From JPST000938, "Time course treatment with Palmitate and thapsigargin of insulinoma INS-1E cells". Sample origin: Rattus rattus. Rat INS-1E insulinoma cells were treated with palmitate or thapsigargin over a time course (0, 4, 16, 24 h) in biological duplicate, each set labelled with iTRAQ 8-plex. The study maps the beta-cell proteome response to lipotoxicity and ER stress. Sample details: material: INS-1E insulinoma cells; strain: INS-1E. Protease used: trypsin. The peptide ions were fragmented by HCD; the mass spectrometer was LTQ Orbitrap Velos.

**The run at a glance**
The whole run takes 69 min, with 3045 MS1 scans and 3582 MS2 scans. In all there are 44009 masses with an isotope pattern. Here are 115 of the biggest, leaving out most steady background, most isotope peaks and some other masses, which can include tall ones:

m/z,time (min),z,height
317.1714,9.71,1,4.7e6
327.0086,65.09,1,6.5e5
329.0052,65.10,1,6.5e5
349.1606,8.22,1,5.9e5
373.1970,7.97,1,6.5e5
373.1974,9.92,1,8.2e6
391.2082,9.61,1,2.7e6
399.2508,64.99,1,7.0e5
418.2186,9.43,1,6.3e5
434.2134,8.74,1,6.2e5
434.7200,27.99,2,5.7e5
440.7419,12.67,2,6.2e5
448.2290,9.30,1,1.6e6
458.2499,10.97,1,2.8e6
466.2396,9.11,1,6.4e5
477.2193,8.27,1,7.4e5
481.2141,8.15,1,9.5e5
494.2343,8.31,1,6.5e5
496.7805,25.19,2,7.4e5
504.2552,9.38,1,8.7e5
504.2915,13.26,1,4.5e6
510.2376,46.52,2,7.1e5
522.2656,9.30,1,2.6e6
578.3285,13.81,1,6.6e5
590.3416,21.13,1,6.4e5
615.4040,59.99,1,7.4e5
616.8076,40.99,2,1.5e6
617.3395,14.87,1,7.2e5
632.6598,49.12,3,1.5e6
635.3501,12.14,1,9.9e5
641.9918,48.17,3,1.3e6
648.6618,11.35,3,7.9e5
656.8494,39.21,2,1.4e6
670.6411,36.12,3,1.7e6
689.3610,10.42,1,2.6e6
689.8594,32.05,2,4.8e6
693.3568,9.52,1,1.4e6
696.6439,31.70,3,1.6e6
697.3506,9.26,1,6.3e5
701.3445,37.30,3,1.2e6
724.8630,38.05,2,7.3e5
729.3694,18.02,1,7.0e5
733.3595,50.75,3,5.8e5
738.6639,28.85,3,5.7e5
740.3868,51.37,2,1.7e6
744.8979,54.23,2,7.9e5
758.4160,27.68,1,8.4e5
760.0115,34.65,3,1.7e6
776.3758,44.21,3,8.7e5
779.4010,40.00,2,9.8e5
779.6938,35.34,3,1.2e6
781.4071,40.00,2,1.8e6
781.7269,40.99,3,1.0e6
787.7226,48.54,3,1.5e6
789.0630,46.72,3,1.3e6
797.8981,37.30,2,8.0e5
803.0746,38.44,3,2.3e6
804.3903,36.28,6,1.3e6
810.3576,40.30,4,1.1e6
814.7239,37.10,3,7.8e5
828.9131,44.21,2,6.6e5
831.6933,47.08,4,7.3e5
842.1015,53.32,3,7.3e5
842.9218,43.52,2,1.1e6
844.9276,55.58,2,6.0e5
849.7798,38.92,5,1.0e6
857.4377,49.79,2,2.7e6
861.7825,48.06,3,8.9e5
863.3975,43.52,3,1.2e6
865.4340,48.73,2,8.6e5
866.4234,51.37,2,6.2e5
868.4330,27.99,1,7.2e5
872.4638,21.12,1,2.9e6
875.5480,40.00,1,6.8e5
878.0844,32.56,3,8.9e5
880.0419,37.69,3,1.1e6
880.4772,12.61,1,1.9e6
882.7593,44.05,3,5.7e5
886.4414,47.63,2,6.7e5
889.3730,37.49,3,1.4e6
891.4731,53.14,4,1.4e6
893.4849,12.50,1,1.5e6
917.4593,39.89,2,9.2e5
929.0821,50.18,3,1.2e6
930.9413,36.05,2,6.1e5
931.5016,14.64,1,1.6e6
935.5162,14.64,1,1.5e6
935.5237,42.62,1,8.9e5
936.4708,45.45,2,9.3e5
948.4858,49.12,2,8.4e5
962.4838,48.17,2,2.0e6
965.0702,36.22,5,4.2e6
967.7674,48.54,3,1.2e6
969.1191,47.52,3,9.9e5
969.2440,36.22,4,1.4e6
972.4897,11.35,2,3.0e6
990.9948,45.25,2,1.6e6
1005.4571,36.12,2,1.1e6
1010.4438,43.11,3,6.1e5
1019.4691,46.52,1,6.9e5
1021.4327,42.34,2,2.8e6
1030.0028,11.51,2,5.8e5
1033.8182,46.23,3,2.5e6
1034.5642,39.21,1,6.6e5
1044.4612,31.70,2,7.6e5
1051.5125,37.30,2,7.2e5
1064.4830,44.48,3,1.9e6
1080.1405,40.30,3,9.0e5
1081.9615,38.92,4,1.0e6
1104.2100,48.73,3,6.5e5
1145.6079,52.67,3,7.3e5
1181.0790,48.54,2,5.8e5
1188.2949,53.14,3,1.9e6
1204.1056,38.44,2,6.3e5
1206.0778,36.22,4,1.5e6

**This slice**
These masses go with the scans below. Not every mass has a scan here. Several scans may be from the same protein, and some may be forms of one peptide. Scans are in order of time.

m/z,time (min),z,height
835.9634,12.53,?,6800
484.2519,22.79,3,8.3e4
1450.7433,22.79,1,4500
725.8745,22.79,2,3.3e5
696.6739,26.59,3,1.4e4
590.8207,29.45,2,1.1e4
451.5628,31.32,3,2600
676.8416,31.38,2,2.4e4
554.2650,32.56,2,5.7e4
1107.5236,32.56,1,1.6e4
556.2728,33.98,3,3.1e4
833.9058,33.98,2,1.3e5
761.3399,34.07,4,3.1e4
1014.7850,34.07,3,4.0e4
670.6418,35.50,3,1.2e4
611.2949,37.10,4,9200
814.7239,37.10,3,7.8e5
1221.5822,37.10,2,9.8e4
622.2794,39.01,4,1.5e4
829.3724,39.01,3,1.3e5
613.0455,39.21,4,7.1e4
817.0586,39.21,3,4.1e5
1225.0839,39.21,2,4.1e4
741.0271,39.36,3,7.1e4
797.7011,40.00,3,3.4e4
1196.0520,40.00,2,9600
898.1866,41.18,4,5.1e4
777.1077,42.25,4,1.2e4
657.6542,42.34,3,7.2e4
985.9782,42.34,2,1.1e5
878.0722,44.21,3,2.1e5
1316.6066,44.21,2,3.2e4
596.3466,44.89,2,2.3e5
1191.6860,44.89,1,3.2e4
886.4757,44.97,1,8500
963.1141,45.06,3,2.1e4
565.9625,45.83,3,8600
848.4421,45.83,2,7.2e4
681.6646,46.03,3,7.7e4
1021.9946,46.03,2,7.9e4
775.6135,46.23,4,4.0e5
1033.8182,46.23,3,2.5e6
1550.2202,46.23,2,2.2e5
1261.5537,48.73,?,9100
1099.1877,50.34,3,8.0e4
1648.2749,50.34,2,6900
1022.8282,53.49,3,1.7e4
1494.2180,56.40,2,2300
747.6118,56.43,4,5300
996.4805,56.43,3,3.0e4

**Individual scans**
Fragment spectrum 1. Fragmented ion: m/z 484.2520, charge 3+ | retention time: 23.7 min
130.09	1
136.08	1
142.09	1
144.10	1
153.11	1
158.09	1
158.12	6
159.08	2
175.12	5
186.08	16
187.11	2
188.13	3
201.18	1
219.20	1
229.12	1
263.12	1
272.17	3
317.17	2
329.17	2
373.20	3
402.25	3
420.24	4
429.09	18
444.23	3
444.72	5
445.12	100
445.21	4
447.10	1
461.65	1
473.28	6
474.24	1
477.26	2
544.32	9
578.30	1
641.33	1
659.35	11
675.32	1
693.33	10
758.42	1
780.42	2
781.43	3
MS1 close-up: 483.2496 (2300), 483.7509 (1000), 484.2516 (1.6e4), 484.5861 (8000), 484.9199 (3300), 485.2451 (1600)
Peak annotations:
* 175.12 = y1
* 402.25 = y3
* 473.28 = y4
* 544.32 = y5
* 659.35 = y6
* 758.42 = y7
* 420.24 = b1
* 477.26 = b2
* 578.30 = b3
* 693.33 = b4
* 158.09 = y1-NH3
* 641.33 = y6-H2O
First choice: (itraq8)-N(deam)GTDVDAANLR
Probability correct: 0.99

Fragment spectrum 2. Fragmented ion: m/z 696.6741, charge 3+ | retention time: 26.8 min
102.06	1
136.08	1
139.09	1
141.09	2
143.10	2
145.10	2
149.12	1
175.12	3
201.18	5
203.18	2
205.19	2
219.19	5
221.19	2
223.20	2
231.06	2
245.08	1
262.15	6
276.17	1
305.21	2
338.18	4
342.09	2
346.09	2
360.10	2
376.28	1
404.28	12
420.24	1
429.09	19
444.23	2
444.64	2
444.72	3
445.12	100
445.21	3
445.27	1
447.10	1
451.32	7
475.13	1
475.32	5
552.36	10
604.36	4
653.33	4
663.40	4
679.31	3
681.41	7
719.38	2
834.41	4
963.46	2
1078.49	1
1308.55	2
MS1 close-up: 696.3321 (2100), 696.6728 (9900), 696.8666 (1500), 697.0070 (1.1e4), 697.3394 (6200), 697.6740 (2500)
Peak annotations:
* 451.32 = y1
* 552.36 = y2
* 681.41 = y3
* 404.28 = b1
* 475.32 = b2
* 604.36 = b3
* 719.38 = b4
* 834.41 = b5
* 963.46 = b6
* 663.40 = y3-H2O
* 376.28 = a1
* 342.09 = internal EDD-H2O
* 346.09 = internal DDD
* 360.10 = internal EDD
* 475.13 = internal DDED
* 102.06 = immonium E
* 305.21 = intact tag
First choice: (itraq8)-VAEDDEDDDVETK(itraq8)
Probability correct: 0.99

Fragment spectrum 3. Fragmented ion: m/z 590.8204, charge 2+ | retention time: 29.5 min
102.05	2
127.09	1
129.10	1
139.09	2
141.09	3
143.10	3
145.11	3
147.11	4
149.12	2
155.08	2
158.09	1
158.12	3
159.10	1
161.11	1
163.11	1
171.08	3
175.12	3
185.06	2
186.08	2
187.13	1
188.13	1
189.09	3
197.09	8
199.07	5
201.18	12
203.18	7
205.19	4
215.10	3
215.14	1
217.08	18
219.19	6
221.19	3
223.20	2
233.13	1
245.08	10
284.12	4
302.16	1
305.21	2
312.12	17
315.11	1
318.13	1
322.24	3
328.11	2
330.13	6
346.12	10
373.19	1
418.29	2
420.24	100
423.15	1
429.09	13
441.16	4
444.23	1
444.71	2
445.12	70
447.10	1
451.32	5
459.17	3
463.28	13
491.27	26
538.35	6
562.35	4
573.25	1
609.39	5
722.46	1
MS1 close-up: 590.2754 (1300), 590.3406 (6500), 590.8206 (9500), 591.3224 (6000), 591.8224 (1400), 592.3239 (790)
Peak annotations:
* 451.32 = y1
* 538.35 = y2
* 609.39 = y3
* 722.46 = y4
* 215.10 = b2
* 330.13 = b3
* 459.17 = b4
* 197.09 = b2-H2O
* 312.12 = b3-H2O
* 441.16 = b4-H2O
* 102.05 = immonium E
* 305.21 = intact tag
First choice: (ac)-ATDELASK(itraq8)
Probability correct: 0.90

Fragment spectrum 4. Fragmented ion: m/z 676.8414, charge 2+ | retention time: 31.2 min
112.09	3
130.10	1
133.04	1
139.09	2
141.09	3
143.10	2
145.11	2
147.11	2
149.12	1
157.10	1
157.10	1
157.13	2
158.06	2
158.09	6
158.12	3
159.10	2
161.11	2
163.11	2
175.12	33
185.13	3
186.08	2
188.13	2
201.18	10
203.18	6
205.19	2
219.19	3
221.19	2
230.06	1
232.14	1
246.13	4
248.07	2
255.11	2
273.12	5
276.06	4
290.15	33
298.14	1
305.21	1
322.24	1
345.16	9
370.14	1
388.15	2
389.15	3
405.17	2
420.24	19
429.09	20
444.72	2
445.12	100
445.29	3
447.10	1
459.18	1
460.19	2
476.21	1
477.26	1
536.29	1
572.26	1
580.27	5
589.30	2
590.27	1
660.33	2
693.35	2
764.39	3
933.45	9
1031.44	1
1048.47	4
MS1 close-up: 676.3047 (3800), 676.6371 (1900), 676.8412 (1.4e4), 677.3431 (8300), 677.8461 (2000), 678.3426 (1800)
Peak annotations:
* 175.12 = y1
* 290.15 = y2
* 405.17 = y3
* 476.21 = y4
* 589.30 = y5
* 660.33 = y6
* 933.45 = y8
* 420.24 = b1
* 580.27 = b2
* 693.35 = b3
* 764.39 = b4
* 157.10 = y1-H2O
* 158.09 = y1-NH3
* 273.12 = y2-NH3
* 388.15 = y3-NH3
* 459.18 = y4-NH3
* 572.26 = y5-NH3
* 345.16 = internal C(cam)LA
* 112.09 = immonium R-NH3
* 133.04 = immonium C(cam)
* 305.21 = intact tag
First choice: (itraq8)-N(deam)C(cam)LALADDR
Probability correct: 0.99

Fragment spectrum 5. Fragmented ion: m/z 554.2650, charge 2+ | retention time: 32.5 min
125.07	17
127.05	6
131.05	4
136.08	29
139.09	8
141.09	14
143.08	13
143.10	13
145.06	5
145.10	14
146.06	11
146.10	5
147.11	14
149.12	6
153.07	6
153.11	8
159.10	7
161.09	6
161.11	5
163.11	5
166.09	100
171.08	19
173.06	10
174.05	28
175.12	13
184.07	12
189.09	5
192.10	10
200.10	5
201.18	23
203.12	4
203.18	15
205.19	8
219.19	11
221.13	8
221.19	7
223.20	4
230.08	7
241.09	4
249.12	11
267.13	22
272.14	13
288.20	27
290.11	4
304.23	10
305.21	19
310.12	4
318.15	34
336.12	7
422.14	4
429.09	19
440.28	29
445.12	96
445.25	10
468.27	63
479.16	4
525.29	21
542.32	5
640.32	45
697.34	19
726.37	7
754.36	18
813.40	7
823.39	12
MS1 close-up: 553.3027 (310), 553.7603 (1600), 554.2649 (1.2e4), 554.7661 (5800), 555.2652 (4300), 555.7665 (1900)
Peak annotations:
* 166.09 = y1
* 267.13 = y2
* 468.27 = b1
* 525.29 = b2
* 640.32 = b3
* 697.34 = b4
* 754.36 = b5
* 249.12 = y2-H2O
* 823.39 = b6-H2O
* 440.28 = a1
* 726.37 = a5
* 230.08 = internal GDG
* 136.08 = immonium Y
* 305.21 = intact tag
First choice: (itraq8)-YGDGGSTF
Probability correct: 0.99

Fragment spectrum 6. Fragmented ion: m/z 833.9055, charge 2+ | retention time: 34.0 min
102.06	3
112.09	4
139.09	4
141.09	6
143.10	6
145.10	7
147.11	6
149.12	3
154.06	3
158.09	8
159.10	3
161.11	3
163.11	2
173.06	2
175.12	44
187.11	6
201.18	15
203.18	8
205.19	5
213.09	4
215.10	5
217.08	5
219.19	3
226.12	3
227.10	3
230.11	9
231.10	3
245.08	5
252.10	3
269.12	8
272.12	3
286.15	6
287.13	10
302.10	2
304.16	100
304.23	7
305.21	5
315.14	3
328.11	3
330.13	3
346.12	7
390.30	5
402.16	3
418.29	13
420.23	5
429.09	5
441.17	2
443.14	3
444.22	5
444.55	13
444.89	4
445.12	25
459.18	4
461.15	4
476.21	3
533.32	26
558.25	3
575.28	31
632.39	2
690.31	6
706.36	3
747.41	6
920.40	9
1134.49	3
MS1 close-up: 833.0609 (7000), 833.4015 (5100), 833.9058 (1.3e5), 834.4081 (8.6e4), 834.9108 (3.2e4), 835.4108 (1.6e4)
Peak annotations:
* 175.12 = y1
* 304.16 = y2
* 476.21 = y4
* 575.28 = y5
* 690.31 = y6
* 920.40 = y8
* 1134.49 = y10
* 418.29 = b1
* 533.32 = b2
* 632.39 = b3
* 747.41 = b4
* 158.09 = y1-NH3
* 286.15 = y2-H2O
* 287.13 = y2-NH3
* 402.16 = y3-NH3
* 459.18 = y4-NH3
* 558.25 = y5-NH3
* 390.30 = a1
* 173.06 = internal GD
* 187.11 = internal DV-CO
* 213.09 = internal TE-H2O
* 215.10 = internal DV
* 217.08 = internal DT
* 231.10 = internal TE
* 245.08 = internal ED
* 272.12 = internal DVG
* 302.10 = internal GDE
* 328.11 = internal DTE-H2O
* 330.13 = internal DVD
* 346.12 = internal DTE
* 461.15 = internal DTED
* 102.06 = immonium E
* 112.09 = immonium R-NH3
* 305.21 = intact tag
First choice: (itraq8)-IDVDTEDVGDER
Probability correct: 0.99

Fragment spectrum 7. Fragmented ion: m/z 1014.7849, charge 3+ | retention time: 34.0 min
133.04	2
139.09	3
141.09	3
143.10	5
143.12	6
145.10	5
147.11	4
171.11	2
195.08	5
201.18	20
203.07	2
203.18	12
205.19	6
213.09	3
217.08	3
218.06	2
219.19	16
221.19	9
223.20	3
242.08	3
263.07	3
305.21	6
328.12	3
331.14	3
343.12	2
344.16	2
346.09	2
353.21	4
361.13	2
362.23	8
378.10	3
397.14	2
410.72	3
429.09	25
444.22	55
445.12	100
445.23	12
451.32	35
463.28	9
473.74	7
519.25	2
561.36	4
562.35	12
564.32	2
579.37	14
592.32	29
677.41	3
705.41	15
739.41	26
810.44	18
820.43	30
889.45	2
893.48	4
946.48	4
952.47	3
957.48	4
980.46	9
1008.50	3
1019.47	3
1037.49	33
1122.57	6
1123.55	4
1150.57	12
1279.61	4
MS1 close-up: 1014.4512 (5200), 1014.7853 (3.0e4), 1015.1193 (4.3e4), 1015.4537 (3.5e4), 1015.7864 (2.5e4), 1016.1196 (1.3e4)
Peak annotations:
* 451.32 = y1
* 579.37 = y2
* 739.41 = y3
* 810.44 = y4
* 957.48 = y5
* 362.23 = b1
* 463.28 = b2
* 592.32 = b3
* 705.41 = b4
* 820.43 = b5
* 980.46 = b6
* 1037.49 = b7
* 1150.57 = b8
* 1279.61 = b9
* 561.36 = y2-H2O
* 562.35 = y2-NH3
* 893.48 = y5-CH4SO
* 1008.50 = y6-CH4SO
* 1019.47 = b7-H2O
* 564.32 = a3
* 677.41 = a4
* 952.47 = a6
* 1122.57 = a8
* 143.12 = internal GI-CO
* 171.11 = internal GI
* 203.07 = internal DS
* 217.08 = internal TD
* 218.06 = internal C(cam)G
* 263.07 = internal DM(ox)
* 331.14 = internal C(cam)GI
* 361.13 = internal TDSG
* 378.10 = internal DDM(ox)
* 133.04 = immonium C(cam)
* 305.21 = intact tag
First choice: (itraq8)-GTELDC(cam)GIETDSGTDDDM(ox)AC(cam)QK(itraq8)
Probability correct: 0.99

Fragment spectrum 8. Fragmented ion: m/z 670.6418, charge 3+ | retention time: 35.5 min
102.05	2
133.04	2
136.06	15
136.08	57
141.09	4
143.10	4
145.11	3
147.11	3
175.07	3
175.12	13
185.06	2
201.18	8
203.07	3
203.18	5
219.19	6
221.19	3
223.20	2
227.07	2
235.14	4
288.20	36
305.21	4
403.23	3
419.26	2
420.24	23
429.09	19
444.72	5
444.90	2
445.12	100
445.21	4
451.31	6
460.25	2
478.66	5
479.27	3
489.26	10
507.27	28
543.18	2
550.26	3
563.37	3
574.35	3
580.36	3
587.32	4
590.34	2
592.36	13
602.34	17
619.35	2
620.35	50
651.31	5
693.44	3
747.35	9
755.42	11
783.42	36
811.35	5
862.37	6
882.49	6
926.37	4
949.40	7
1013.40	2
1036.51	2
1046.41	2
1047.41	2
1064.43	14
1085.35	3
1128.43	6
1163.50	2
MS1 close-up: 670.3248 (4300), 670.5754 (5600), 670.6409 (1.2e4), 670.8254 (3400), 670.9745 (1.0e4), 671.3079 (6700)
Peak annotations:
* 175.12 = y1
* 288.20 = y2
* 403.23 = y3
* 550.26 = y4
* 651.31 = y5
* 811.35 = y6
* 926.37 = y7
* 1013.40 = y8
* 1128.43 = y9
* 420.24 = b1
* 507.27 = b2
* 620.35 = b3
* 783.42 = b4
* 882.49 = b5
* 587.32 = y5-CH4SO
* 747.35 = y6-CH4SO
* 862.37 = y7-CH4SO
* 949.40 = y8-CH4SO
* 1064.43 = y9-CH4SO
* 1163.50 = y10-CH4SO
* 489.26 = b2-H2O
* 602.34 = b3-H2O
* 479.27 = a2
* 592.36 = a3
* 755.42 = a4
* 175.07 = internal DS-CO
* 185.06 = internal DS-H2O
* 203.07 = internal DS
* 133.04 = immonium C(cam)
* 136.08 = immonium Y
* 305.21 = intact tag
First choice: (itraq8)-DSLYVDSDC(cam)TM(ox)DIR
Probability correct: 0.99

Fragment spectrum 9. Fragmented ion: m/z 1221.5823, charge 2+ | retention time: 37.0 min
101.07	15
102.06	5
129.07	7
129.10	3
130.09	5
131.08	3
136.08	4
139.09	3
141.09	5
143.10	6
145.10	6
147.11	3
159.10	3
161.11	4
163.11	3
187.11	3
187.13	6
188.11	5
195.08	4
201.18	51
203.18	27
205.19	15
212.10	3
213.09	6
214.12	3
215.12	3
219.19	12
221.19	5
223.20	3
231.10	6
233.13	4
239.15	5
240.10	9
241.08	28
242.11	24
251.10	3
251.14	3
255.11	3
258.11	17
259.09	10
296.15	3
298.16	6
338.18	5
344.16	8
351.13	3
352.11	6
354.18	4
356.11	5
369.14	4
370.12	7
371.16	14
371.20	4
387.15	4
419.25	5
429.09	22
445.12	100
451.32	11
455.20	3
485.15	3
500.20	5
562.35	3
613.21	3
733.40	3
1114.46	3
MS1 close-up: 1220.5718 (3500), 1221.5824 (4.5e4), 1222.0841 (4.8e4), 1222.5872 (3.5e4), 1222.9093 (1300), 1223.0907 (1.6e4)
Peak annotations:
* 451.32 = y1
* 242.11 = b2
* 371.16 = b3
* 500.20 = b4
* 1114.46 = b9
* 562.35 = y2-NH3
* 214.12 = a2
* 101.07 = immonium Q
* 102.06 = immonium E
* 136.08 = immonium Y
First choice: (ac)-AQEEEDVRDYNLTEEQK(itraq8)
Probability correct: 0.90

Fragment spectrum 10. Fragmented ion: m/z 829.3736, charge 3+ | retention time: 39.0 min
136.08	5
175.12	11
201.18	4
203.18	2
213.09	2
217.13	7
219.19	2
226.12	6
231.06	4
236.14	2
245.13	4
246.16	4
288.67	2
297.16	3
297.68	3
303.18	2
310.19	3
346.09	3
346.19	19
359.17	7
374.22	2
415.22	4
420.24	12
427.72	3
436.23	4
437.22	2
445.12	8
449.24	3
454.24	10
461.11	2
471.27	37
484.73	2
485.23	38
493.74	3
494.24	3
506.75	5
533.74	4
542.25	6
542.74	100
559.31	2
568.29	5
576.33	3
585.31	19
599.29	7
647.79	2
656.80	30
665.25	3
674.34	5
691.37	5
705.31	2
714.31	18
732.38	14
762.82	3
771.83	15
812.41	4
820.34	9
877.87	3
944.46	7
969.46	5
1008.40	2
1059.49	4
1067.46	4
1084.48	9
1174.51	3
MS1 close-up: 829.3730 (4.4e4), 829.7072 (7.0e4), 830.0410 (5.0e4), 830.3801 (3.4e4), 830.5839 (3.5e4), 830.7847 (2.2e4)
Peak annotations:
* 175.12 = y1
* 246.16 = y2
* 374.22 = y3
* 471.27 = y4
* 236.14 = y4++
* 585.31 = y5
* 732.38 = y6
* 415.22 = y7++
* 944.46 = y8
* 1059.49 = y9
* 1174.51 = y10
* 420.24 = b1
* 288.67 = b2++
* 691.37 = b3
* 346.19 = b3++
* 427.72 = b4++
* 969.46 = b5
* 485.23 = b5++
* 1084.48 = b6
* 542.74 = b6++
* 599.29 = b7++
* 656.80 = b8++
* 714.31 = b9++
* 771.83 = b10++
* 877.87 = b12++
* 454.24 = y4-NH3
* 568.29 = y5-NH3
* 812.41 = y7-NH3
* 559.31 = b2-NH3
* 674.34 = b3-NH3
* 1067.46 = b6-NH3
* 533.74 = b6-H2O++
* 647.79 = b8-H2O++
* 705.31 = b9-H2O++
* 762.82 = b10-H2O++
* 820.34 = b11-H2O++
* 213.09 = internal DP
* 217.13 = internal PF-CO
* 226.12 = internal PQ
* 231.06 = internal DD
* 245.13 = internal PF
* 297.16 = internal PQA
* 346.09 = internal DDD
* 359.17 = internal PFN
* 461.11 = internal DDDD
* 136.08 = immonium Y
First choice: (itraq8)-DRDYDDIDDDDPFNPQAR
Probability correct: 0.99

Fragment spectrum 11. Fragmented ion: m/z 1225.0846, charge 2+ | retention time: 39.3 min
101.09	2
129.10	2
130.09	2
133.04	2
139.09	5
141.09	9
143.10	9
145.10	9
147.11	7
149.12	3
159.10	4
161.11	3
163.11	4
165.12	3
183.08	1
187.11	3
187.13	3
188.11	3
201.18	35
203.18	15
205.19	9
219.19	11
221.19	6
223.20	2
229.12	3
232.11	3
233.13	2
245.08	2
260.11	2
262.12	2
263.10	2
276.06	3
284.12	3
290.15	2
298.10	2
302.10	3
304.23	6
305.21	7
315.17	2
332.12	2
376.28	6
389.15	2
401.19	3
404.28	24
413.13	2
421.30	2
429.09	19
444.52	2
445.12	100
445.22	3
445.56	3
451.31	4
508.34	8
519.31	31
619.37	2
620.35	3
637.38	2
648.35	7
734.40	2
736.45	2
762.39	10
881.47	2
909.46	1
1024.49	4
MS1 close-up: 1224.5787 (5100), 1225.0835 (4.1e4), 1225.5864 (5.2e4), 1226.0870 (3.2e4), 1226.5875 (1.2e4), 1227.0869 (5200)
Peak annotations:
* 451.31 = y1
* 508.34 = y2
* 637.38 = y3
* 736.45 = y4
* 404.28 = b1
* 519.31 = b2
* 648.35 = b3
* 762.39 = b4
* 909.46 = b5
* 1024.49 = b6
* 619.37 = y3-H2O
* 376.28 = a1
* 620.35 = a3
* 734.40 = a4
* 881.47 = a5
* 302.10 = internal ADD
* 389.15 = internal C(cam)VE
* 133.04 = immonium C(cam)
* 305.21 = intact tag
First choice: (itraq8)-VDENFDC(cam)VEADDVEGK(itraq8)
Probability correct: 0.99

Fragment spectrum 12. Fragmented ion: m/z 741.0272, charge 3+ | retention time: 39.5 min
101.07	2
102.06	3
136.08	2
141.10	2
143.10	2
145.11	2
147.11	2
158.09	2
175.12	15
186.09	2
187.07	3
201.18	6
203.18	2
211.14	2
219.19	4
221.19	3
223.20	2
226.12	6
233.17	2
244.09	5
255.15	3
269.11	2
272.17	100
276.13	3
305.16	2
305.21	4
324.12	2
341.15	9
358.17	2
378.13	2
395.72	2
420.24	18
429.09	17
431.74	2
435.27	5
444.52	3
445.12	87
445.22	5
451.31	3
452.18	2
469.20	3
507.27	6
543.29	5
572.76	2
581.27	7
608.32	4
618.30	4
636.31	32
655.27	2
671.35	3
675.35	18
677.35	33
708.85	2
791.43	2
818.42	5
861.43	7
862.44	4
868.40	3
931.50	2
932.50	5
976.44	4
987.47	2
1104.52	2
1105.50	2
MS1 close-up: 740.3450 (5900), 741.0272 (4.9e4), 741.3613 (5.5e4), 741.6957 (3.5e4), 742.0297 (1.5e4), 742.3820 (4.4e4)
Peak annotations: -
First choice: not identified

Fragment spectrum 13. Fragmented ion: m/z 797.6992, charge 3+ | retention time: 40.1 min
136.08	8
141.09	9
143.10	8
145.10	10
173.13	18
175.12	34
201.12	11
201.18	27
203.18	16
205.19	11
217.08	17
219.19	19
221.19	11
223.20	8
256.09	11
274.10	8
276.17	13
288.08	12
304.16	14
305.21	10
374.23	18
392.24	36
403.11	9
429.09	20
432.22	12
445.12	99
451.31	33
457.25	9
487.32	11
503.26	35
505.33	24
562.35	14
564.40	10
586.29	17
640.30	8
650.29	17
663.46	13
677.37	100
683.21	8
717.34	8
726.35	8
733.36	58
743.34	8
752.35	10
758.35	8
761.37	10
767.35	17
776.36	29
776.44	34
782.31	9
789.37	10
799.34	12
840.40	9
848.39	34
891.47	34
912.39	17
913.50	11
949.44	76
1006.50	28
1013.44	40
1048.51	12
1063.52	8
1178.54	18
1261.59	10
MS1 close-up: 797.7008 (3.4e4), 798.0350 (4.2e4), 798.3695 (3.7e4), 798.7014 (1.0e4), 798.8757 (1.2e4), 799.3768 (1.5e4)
Peak annotations:
* 175.12 = y1
* 304.16 = y2
* 432.22 = y3
* 503.26 = y4
* 650.29 = y5
* 912.39 = y7
* 1013.44 = y8
* 392.24 = b1
* 505.33 = b2
* 562.35 = b3
* 677.37 = b4
* 776.44 = b5
* 891.47 = b6
* 1006.50 = b7
* 1063.52 = b8
* 1178.54 = b9
* 586.29 = y5-CH4SO
* 733.36 = y6-CH4SO
* 848.39 = y7-CH4SO
* 949.44 = y8-CH4SO
* 1048.51 = y9-CH4SO
* 487.32 = b2-H2O
* 1261.59 = b10-H2O
* 776.36 = precursor-CH4SO+++
* 256.09 = internal GDT-H2O
* 274.10 = internal GDT
* 288.08 = internal DDG
* 403.11 = internal DDGD
* 305.21 = intact tag
First choice: (itraq8)-SLGDVDDGDTVTDFM(ox)AQER
Probability correct: 0.99

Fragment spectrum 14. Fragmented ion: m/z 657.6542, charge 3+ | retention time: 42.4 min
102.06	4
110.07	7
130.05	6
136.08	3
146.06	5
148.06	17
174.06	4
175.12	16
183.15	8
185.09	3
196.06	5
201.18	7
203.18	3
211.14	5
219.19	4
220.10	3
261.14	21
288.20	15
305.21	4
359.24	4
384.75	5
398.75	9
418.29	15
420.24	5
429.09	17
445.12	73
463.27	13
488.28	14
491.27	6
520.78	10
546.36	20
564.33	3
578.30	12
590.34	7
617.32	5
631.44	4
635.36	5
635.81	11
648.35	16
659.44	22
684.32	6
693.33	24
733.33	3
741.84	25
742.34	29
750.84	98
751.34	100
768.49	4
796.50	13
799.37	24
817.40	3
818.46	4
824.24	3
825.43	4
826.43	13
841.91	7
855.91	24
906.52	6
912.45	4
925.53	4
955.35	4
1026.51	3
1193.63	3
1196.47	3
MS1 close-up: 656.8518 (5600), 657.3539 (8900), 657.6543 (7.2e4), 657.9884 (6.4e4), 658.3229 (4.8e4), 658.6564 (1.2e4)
Peak annotations:
* 148.06 = y1
* 261.14 = y2
* 418.29 = b1
* 546.36 = b2
* 659.44 = b3
* 796.50 = b4
* 398.75 = b4++
* 925.53 = b5
* 463.27 = b5++
* 520.78 = b6++
* 578.30 = b7++
* 635.81 = b8++
* 693.33 = b9++
* 750.84 = b10++
* 799.37 = b11++
* 855.91 = b12++
* 912.45 = b13++
* 130.05 = y1-H2O
* 684.32 = b9-H2O++
* 741.84 = b10-H2O++
* 742.34 = b10-NH3++
* 631.44 = a3
* 768.49 = a4
* 183.15 = internal PL-CO
* 211.14 = internal PL
* 102.06 = immonium E
* 110.07 = immonium H
* 305.21 = intact tag
* 751.34 = b10++ isotope
First choice: (itraq8)-LQLHEDDDDDPLIE
Probability correct: 0.99

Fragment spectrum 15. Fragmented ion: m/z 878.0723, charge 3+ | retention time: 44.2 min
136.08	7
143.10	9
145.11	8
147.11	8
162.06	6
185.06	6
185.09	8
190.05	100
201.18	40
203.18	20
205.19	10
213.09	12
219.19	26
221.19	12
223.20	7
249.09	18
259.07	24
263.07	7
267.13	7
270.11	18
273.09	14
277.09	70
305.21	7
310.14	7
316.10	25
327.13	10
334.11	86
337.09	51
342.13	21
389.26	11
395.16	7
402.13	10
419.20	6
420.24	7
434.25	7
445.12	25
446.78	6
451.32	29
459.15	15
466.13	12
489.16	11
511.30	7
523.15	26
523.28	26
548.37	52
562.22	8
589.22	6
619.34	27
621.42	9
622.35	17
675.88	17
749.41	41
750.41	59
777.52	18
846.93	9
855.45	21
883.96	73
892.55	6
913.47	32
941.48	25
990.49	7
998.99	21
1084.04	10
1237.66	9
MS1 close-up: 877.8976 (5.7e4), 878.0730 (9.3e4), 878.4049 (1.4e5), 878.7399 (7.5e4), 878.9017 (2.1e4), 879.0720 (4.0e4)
Peak annotations:
* 451.32 = y1
* 621.42 = y3
* 777.52 = y4
* 389.26 = y4++
* 892.55 = y5
* 446.78 = y5++
* 511.30 = y6++
* 1237.66 = y8
* 619.34 = y8++
* 675.88 = y9++
* 749.41 = y10++
* 855.45 = y12++
* 883.96 = y13++
* 941.48 = y14++
* 998.99 = y15++
* 1084.04 = y17++
* 190.05 = b1
* 337.09 = b2
* 466.13 = b3
* 523.15 = b4
* 846.93 = y12-NH3++
* 273.09 = b2-CH4SO
* 402.13 = b3-CH4SO
* 459.15 = b4-CH4SO
* 162.06 = a1
* 185.09 = internal PD-CO
* 213.09 = internal PD
* 249.09 = internal M(ox)E-CO
* 259.07 = internal M(ox)E-H2O
* 270.11 = internal DGP
* 277.09 = internal M(ox)E
* 316.10 = internal M(ox)EG-H2O
* 334.11 = internal M(ox)EG
* 305.21 = intact tag
First choice: (ac)-M(ox)M(ox)EGLDDGPDFLSEEDRGLK(itraq8)
Probability correct: 0.99

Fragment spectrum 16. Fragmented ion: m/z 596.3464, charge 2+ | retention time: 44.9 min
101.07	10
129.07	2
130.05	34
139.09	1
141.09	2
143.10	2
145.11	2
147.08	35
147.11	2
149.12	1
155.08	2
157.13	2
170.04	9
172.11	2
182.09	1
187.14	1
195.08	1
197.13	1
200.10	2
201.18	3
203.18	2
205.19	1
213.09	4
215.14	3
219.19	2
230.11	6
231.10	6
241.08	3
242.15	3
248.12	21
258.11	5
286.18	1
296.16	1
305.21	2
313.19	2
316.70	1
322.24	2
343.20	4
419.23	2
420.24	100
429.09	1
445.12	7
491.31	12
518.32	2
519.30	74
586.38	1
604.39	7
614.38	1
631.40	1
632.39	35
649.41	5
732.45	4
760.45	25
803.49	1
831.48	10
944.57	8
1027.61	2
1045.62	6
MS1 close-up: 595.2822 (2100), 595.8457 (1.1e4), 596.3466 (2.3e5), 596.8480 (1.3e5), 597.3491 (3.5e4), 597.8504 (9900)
Peak annotations:
* 147.08 = y1
* 248.12 = y2
* 420.24 = b1
* 519.30 = b2
* 632.39 = b3
* 760.45 = b4
* 831.48 = b5
* 944.57 = b6
* 1045.62 = b7
* 129.07 = y1-H2O
* 130.05 = y1-NH3
* 230.11 = y2-H2O
* 231.10 = y2-NH3
* 343.20 = y3-H2O
* 614.38 = b3-H2O
* 1027.61 = b7-H2O
* 491.31 = a2
* 604.39 = a3
* 732.45 = a4
* 803.49 = a5
* 172.11 = internal QA-CO
* 187.14 = internal LT-CO
* 197.13 = internal LT-H2O
* 200.10 = internal QA
* 215.14 = internal LT
* 242.15 = internal IQ
* 286.18 = internal ALT
* 313.19 = internal IQA
* 101.07 = immonium Q
* 305.21 = intact tag
First choice: (itraq8)-DVIQALTQ
Probability correct: 0.99

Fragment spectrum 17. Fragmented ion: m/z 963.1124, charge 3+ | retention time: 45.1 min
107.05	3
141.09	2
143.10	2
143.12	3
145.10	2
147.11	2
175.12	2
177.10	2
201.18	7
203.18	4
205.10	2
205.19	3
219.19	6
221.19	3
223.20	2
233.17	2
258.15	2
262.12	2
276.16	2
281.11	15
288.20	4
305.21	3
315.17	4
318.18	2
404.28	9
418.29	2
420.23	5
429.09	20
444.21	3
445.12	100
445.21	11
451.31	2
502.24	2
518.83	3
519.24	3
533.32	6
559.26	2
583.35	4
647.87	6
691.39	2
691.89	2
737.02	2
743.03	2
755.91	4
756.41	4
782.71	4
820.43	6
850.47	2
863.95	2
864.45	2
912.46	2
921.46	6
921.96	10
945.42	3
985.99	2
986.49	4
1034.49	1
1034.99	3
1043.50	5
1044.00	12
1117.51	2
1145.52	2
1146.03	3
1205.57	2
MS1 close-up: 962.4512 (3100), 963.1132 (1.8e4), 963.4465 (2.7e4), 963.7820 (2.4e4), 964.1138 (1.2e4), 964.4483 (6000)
Peak annotations:
* 281.11 = y2
* 404.28 = b1
* 533.32 = b2
* 518.83 = b4++
* 583.35 = b5++
* 647.87 = b6++
* 691.39 = b7++
* 755.91 = b8++
* 820.43 = b9++
* 863.95 = b10++
* 921.46 = b11++
* 985.99 = b12++
* 1043.50 = b13++
* 1145.52 = b15++
* 912.46 = b11-H2O++
* 1034.49 = b13-H2O++
* 1034.99 = b13-NH3++
* 262.12 = internal GFG
* 318.18 = internal FGL
* 305.21 = intact tag
* 691.89 = b7++ isotope
* 756.41 = b8++ isotope
* 864.45 = b10++ isotope
* 921.96 = b11++ isotope
* 986.49 = b12++ isotope
* 1044.00 = b13++ isotope
* 1146.03 = b15++ isotope
First choice: (itraq8)-VEAK(itraq8)EESEESDEDM(ox)GFGLFD
Probability correct: 0.99

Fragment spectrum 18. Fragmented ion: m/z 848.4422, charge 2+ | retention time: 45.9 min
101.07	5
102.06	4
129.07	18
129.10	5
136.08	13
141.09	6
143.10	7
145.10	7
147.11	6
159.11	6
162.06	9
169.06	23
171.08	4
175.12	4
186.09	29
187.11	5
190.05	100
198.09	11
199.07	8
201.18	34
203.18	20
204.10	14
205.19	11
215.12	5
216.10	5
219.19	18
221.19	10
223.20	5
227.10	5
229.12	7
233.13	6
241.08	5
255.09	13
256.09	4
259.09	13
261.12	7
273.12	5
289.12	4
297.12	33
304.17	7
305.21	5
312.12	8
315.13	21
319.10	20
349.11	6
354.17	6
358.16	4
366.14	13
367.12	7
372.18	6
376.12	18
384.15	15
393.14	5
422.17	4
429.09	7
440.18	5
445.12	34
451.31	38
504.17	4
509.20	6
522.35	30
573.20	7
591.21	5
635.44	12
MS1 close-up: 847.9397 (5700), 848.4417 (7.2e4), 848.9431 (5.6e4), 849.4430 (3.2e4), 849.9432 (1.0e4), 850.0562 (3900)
Peak annotations:
* 451.31 = y1
* 522.35 = y2
* 635.44 = y3
* 190.05 = b1
* 319.10 = b2
* 376.12 = b3
* 504.17 = b4
* 591.21 = b5
* 255.09 = b2-CH4SO
* 312.12 = b3-CH4SO
* 440.18 = b4-CH4SO
* 573.20 = b5-H2O
* 162.06 = a1
* 273.12 = internal GQS
* 297.12 = internal EGQ-H2O
* 315.13 = internal EGQ
* 354.17 = internal EEL-H2O
* 358.16 = internal VEE
* 372.18 = internal EEL
* 101.07 = immonium Q
* 102.06 = immonium E
* 305.21 = intact tag
First choice: (ac)-M(ox)EGQSVEELLAK(itraq8)
Probability correct: 0.99

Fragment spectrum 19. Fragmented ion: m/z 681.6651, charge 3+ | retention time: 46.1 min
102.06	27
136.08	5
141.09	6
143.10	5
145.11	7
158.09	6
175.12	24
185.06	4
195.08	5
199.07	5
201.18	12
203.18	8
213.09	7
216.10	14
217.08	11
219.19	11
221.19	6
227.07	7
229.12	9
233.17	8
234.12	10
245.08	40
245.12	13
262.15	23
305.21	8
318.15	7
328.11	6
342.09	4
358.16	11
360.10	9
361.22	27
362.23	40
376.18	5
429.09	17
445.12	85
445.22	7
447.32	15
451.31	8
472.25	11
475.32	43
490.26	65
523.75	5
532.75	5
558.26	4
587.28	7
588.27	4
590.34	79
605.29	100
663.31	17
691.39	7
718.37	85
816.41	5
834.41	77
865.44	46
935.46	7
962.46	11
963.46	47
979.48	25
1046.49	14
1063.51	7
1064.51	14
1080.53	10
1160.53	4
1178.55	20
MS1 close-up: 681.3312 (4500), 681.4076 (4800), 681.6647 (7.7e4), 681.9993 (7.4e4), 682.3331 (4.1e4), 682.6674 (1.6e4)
Peak annotations:
* 175.12 = y1
* 262.15 = y2
* 361.22 = y3
* 490.26 = y4
* 605.29 = y5
* 718.37 = y6
* 865.44 = y7
* 979.48 = y8
* 1080.53 = y9
* 362.23 = b1
* 475.32 = b2
* 590.34 = b3
* 834.41 = b5
* 963.46 = b6
* 1064.51 = b7
* 1178.55 = b8
* 158.09 = y1-NH3
* 245.12 = y2-NH3
* 472.25 = y4-H2O
* 587.28 = y5-H2O
* 588.27 = y5-NH3
* 962.46 = y8-NH3
* 1063.51 = y9-NH3
* 816.41 = b5-H2O
* 1046.49 = b7-H2O
* 1160.53 = b8-H2O
* 447.32 = a2
* 935.46 = a6
* 216.10 = internal TN
* 217.08 = internal DE-CO
* 227.07 = internal DE-H2O
* 229.12 = internal LD
* 245.08 = internal DE
* 342.09 = internal DED-H2O
* 358.16 = internal LDE
* 360.10 = internal DED
* 376.18 = internal FLD
* 102.06 = immonium E
* 305.21 = intact tag
First choice: (itraq8)-GLDEDETNFLDEVSR
Probability correct: 0.99

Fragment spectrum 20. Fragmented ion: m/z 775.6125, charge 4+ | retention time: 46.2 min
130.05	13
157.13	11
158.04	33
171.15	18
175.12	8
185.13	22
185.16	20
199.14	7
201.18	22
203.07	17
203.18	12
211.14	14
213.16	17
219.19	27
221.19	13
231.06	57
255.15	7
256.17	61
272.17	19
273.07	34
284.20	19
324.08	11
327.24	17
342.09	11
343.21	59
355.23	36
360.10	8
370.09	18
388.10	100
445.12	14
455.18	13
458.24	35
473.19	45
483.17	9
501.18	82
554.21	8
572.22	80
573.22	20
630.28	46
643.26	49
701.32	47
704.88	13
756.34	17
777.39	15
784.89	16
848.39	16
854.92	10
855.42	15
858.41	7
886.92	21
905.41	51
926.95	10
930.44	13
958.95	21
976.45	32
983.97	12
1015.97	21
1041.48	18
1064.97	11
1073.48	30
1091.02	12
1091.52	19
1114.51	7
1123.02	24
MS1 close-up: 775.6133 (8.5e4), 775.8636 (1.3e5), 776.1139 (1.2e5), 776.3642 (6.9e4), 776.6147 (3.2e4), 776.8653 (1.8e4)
Peak annotations:
* 175.12 = y1
* 272.17 = y2
* 343.21 = y3
* 458.24 = y4
* 630.28 = y6
* 701.32 = y7
* 848.39 = y8
* 905.41 = y9
* 976.45 = y10
* 704.88 = y11++
* 784.89 = y12++
* 858.41 = y13++
* 886.92 = y14++
* 930.44 = y15++
* 958.95 = y16++
* 1015.97 = y17++
* 1073.48 = y18++
* 1123.02 = y19++
* 158.04 = b1
* 273.07 = b2
* 388.10 = b3
* 501.18 = b4
* 572.22 = b5
* 643.26 = b6
* 756.34 = b7
* 255.15 = y2-NH3
* 854.92 = y14-CH4SO++
* 926.95 = y16-CH4SO++
* 983.97 = y17-CH4SO++
* 1041.48 = y18-CH4SO++
* 1064.97 = y18-NH3++
* 1091.02 = y19-CH4SO++
* 1114.51 = y19-NH3++
* 370.09 = b3-H2O
* 483.17 = b4-H2O
* 554.21 = b5-H2O
* 130.05 = a1
* 360.10 = a3
* 473.19 = a4
* 157.13 = internal IA-CO
* 171.15 = internal VV-CO
* 185.13 = internal IA
* 185.16 = internal LV-CO
* 199.14 = internal VV
* 203.07 = internal DD-CO
* 213.16 = internal LV
* 231.06 = internal DD
* 256.17 = internal IAA
* 284.20 = internal ALV
* 355.23 = internal AALV
* 573.22 = b5 isotope
* 855.42 = y14-CH4SO++ isotope
* 1091.52 = y19-CH4SO++ isotope
First choice: (ac)-DDDIAALVVDNGSGM(ox)C(cam)K(itraq8)AGFAGDDAPR
Probability correct: 0.99

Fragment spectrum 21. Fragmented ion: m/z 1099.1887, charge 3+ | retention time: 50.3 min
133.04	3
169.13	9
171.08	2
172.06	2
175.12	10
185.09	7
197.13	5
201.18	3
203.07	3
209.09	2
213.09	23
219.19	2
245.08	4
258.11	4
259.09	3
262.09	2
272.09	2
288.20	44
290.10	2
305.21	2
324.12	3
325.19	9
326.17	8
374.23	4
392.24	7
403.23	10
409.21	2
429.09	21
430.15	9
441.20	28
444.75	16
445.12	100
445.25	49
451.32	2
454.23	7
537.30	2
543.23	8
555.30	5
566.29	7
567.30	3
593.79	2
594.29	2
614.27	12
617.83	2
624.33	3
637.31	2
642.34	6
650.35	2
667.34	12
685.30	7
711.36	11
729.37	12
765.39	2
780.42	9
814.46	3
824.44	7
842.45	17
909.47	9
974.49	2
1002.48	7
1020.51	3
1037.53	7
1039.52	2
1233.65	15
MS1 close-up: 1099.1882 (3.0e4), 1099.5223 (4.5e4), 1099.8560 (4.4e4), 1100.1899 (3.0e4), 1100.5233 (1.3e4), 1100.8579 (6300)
Peak annotations:
* 175.12 = y1
* 288.20 = y2
* 403.23 = y3
* 566.29 = y4
* 667.34 = y5
* 780.42 = y6
* 909.47 = y7
* 1037.53 = y8
* 1233.65 = y10
* 392.24 = b1
* 555.30 = b2
* 642.34 = b3
* 729.37 = b4
* 842.45 = b5
* 1002.48 = b6
* 1020.51 = y8-NH3
* 537.30 = b2-H2O
* 624.33 = b3-H2O
* 711.36 = b4-H2O
* 824.44 = b5-H2O
* 814.46 = a5
* 974.49 = a6
* 272.09 = internal SSD-H2O
* 290.10 = internal SSD
* 325.19 = internal PVQ
* 326.17 = internal PDL
* 441.20 = internal PDLD
* 454.23 = internal PVQE
* 567.30 = internal PVQEL
* 637.31 = internal PDLDPV
* 133.04 = immonium C(cam)
* 305.21 = intact tag
First choice: (itraq8)-SYSSIC(cam)TTSSDEPDLDPVQELTYDLR
Probability correct: 0.99

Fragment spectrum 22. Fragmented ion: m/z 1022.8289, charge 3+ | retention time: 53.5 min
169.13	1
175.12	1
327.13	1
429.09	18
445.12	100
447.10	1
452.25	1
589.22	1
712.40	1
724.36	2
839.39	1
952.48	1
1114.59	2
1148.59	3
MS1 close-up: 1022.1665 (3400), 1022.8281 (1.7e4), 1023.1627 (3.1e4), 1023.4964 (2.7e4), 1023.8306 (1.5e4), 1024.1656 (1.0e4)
Peak annotations:
* 175.12 = y1
* 724.36 = y6
* 839.39 = y7
* 952.48 = y8
* 1148.59 = y10
* 452.25 = b1
* 712.40 = b3
* 1114.59 = b7
First choice: (itraq8)-M(ox)LFFSPAPDNFDSEPVLDSFDLSR
Probability correct: 0.90

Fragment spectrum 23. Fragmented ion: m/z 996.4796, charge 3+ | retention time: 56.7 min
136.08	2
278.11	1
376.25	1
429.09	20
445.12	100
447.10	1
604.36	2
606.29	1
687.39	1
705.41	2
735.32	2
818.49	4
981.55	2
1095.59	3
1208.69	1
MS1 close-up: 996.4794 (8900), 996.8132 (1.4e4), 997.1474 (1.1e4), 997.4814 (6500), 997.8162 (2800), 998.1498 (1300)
Peak annotations:
* 606.29 = y5
* 735.32 = y6
* 376.25 = b1
* 604.36 = b3
* 705.41 = b4
* 818.49 = b5
* 981.55 = b6
* 1095.59 = b7
* 1208.69 = b8
* 687.39 = b4-H2O
* 136.08 = immonium Y
First choice: (itraq8)-ALDTLYNIISNDEEEEVEENSTR
Probability correct: 0.90

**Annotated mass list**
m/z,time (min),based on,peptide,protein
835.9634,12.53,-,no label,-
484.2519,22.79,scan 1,(itraq8)-N(deam)GTDVDAANLR,Casp3
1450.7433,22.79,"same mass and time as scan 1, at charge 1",(itraq8)-N(deam)GTDVDAANLR,Casp3
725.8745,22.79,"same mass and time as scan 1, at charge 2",(itraq8)-N(deam)GTDVDAANLR,Casp3
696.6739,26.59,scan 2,(itraq8)-VAEDDEDDDVETK(itraq8),Ptma
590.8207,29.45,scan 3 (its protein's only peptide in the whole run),(ac)-ATDELASK(itraq8),Efhd2 (rests on one peptide)
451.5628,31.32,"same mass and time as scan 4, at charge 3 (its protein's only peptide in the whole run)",(itraq8)-N(deam)C(cam)LALADDR,Macroh2a1 (rests on one peptide)
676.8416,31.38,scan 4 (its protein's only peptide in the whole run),(itraq8)-N(deam)C(cam)LALADDR,Macroh2a1 (rests on one peptide)
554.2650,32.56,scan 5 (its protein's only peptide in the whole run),(itraq8)-YGDGGSTF,Hnrnph1 (rests on one peptide)
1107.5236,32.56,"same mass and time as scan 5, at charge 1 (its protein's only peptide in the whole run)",(itraq8)-YGDGGSTF,Hnrnph1 (rests on one peptide)
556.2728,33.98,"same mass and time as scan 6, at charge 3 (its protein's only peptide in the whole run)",(itraq8)-IDVDTEDVGDER,Tdrkh (rests on one peptide)
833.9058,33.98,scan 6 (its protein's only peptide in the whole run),(itraq8)-IDVDTEDVGDER,Tdrkh (rests on one peptide)
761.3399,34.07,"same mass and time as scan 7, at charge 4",(itraq8)-GTELDC(cam)GIETDSGTDDDM(ox)AC(cam)QK(itraq8),Casp3
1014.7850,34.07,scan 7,(itraq8)-GTELDC(cam)GIETDSGTDDDM(ox)AC(cam)QK(itraq8),Casp3
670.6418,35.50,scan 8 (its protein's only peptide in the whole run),(itraq8)-DSLYVDSDC(cam)TM(ox)DIR,Pfn2 (rests on one peptide)
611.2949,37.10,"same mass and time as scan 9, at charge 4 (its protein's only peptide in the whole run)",(ac)-AQEEEDVRDYNLTEEQK(itraq8),Zbtb8os (rests on one peptide)
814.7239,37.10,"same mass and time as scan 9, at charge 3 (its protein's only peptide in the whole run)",(ac)-AQEEEDVRDYNLTEEQK(itraq8),Zbtb8os (rests on one peptide)
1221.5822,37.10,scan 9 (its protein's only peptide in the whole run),(ac)-AQEEEDVRDYNLTEEQK(itraq8),Zbtb8os (rests on one peptide)
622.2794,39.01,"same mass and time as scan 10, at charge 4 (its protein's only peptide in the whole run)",(itraq8)-DRDYDDIDDDDPFNPQAR,Ttyh2 (rests on one peptide)
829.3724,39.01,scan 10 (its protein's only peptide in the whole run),(itraq8)-DRDYDDIDDDDPFNPQAR,Ttyh2 (rests on one peptide)
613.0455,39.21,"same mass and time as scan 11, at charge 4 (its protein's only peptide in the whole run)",(itraq8)-VDENFDC(cam)VEADDVEGK(itraq8),Hat1 (rests on one peptide)
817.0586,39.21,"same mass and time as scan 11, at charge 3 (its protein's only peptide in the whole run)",(itraq8)-VDENFDC(cam)VEADDVEGK(itraq8),Hat1 (rests on one peptide)
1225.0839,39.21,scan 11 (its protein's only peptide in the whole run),(itraq8)-VDENFDC(cam)VEADDVEGK(itraq8),Hat1 (rests on one peptide)
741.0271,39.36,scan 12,no label,-
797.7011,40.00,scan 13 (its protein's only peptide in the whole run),(itraq8)-SLGDVDDGDTVTDFM(ox)AQER,Gfm2 (rests on one peptide)
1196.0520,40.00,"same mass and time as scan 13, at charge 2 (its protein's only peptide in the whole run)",(itraq8)-SLGDVDDGDTVTDFM(ox)AQER,Gfm2 (rests on one peptide)
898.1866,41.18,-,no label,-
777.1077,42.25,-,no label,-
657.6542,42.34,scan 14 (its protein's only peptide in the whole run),(itraq8)-LQLHEDDDDDPLIE,Enpp4 (rests on one peptide)
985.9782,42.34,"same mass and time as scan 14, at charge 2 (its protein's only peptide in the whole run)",(itraq8)-LQLHEDDDDDPLIE,Enpp4 (rests on one peptide)
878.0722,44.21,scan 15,(ac)-M(ox)M(ox)EGLDDGPDFLSEEDRGLK(itraq8),Snx6
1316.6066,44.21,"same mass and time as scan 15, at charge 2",(ac)-M(ox)M(ox)EGLDDGPDFLSEEDRGLK(itraq8),Snx6
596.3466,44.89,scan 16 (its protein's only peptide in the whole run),(itraq8)-DVIQALTQ,Ap3b2 (rests on one peptide)
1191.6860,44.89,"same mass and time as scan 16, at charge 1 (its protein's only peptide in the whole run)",(itraq8)-DVIQALTQ,Ap3b2 (rests on one peptide)
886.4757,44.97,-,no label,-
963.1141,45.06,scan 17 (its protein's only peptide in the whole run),(itraq8)-VEAK(itraq8)EESEESDEDM(ox)GFGLFD,Rplp0 (rests on one peptide)
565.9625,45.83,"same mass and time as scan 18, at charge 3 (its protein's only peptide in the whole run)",(ac)-M(ox)EGQSVEELLAK(itraq8),Rrs1 (rests on one peptide)
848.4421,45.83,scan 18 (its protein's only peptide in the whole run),(ac)-M(ox)EGQSVEELLAK(itraq8),Rrs1 (rests on one peptide)
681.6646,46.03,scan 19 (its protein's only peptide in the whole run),(itraq8)-GLDEDETNFLDEVSR,Psme3ip1 (rests on one peptide)
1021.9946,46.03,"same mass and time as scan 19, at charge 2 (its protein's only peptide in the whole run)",(itraq8)-GLDEDETNFLDEVSR,Psme3ip1 (rests on one peptide)
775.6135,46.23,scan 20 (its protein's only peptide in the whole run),(ac)-DDDIAALVVDNGSGM(ox)C(cam)K(itraq8)AGFAGDDAPR,Actb (rests on one peptide)
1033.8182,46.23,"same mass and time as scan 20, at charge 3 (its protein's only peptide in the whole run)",(ac)-DDDIAALVVDNGSGM(ox)C(cam)K(itraq8)AGFAGDDAPR,Actb (rests on one peptide)
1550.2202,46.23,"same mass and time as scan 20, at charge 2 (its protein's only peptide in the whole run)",(ac)-DDDIAALVVDNGSGM(ox)C(cam)K(itraq8)AGFAGDDAPR,Actb (rests on one peptide)
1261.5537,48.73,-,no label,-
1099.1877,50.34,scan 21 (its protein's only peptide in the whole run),(itraq8)-SYSSIC(cam)TTSSDEPDLDPVQELTYDLR,Wdr11 (rests on one peptide)
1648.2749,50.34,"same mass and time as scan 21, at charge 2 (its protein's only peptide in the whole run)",(itraq8)-SYSSIC(cam)TTSSDEPDLDPVQELTYDLR,Wdr11 (rests on one peptide)
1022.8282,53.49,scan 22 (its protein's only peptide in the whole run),(itraq8)-M(ox)LFFSPAPDNFDSEPVLDSFDLSR,Eefsec (rests on one peptide)
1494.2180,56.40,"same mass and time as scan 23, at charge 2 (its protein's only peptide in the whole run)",(itraq8)-ALDTLYNIISNDEEEEVEENSTR,Uso1 (rests on one peptide)
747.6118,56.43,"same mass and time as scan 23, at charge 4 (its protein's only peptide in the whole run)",(itraq8)-ALDTLYNIISNDEEEEVEENSTR,Uso1 (rests on one peptide)
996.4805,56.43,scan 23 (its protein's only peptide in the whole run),(itraq8)-ALDTLYNIISNDEEEEVEENSTR,Uso1 (rests on one peptide)

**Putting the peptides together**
- Scans 1 and 7: 2 peptides of Caspase-3 (Casp3, P55213, Rattus norvegicus). These scans cover residues 65-75 and 165-186 of its 277 residues.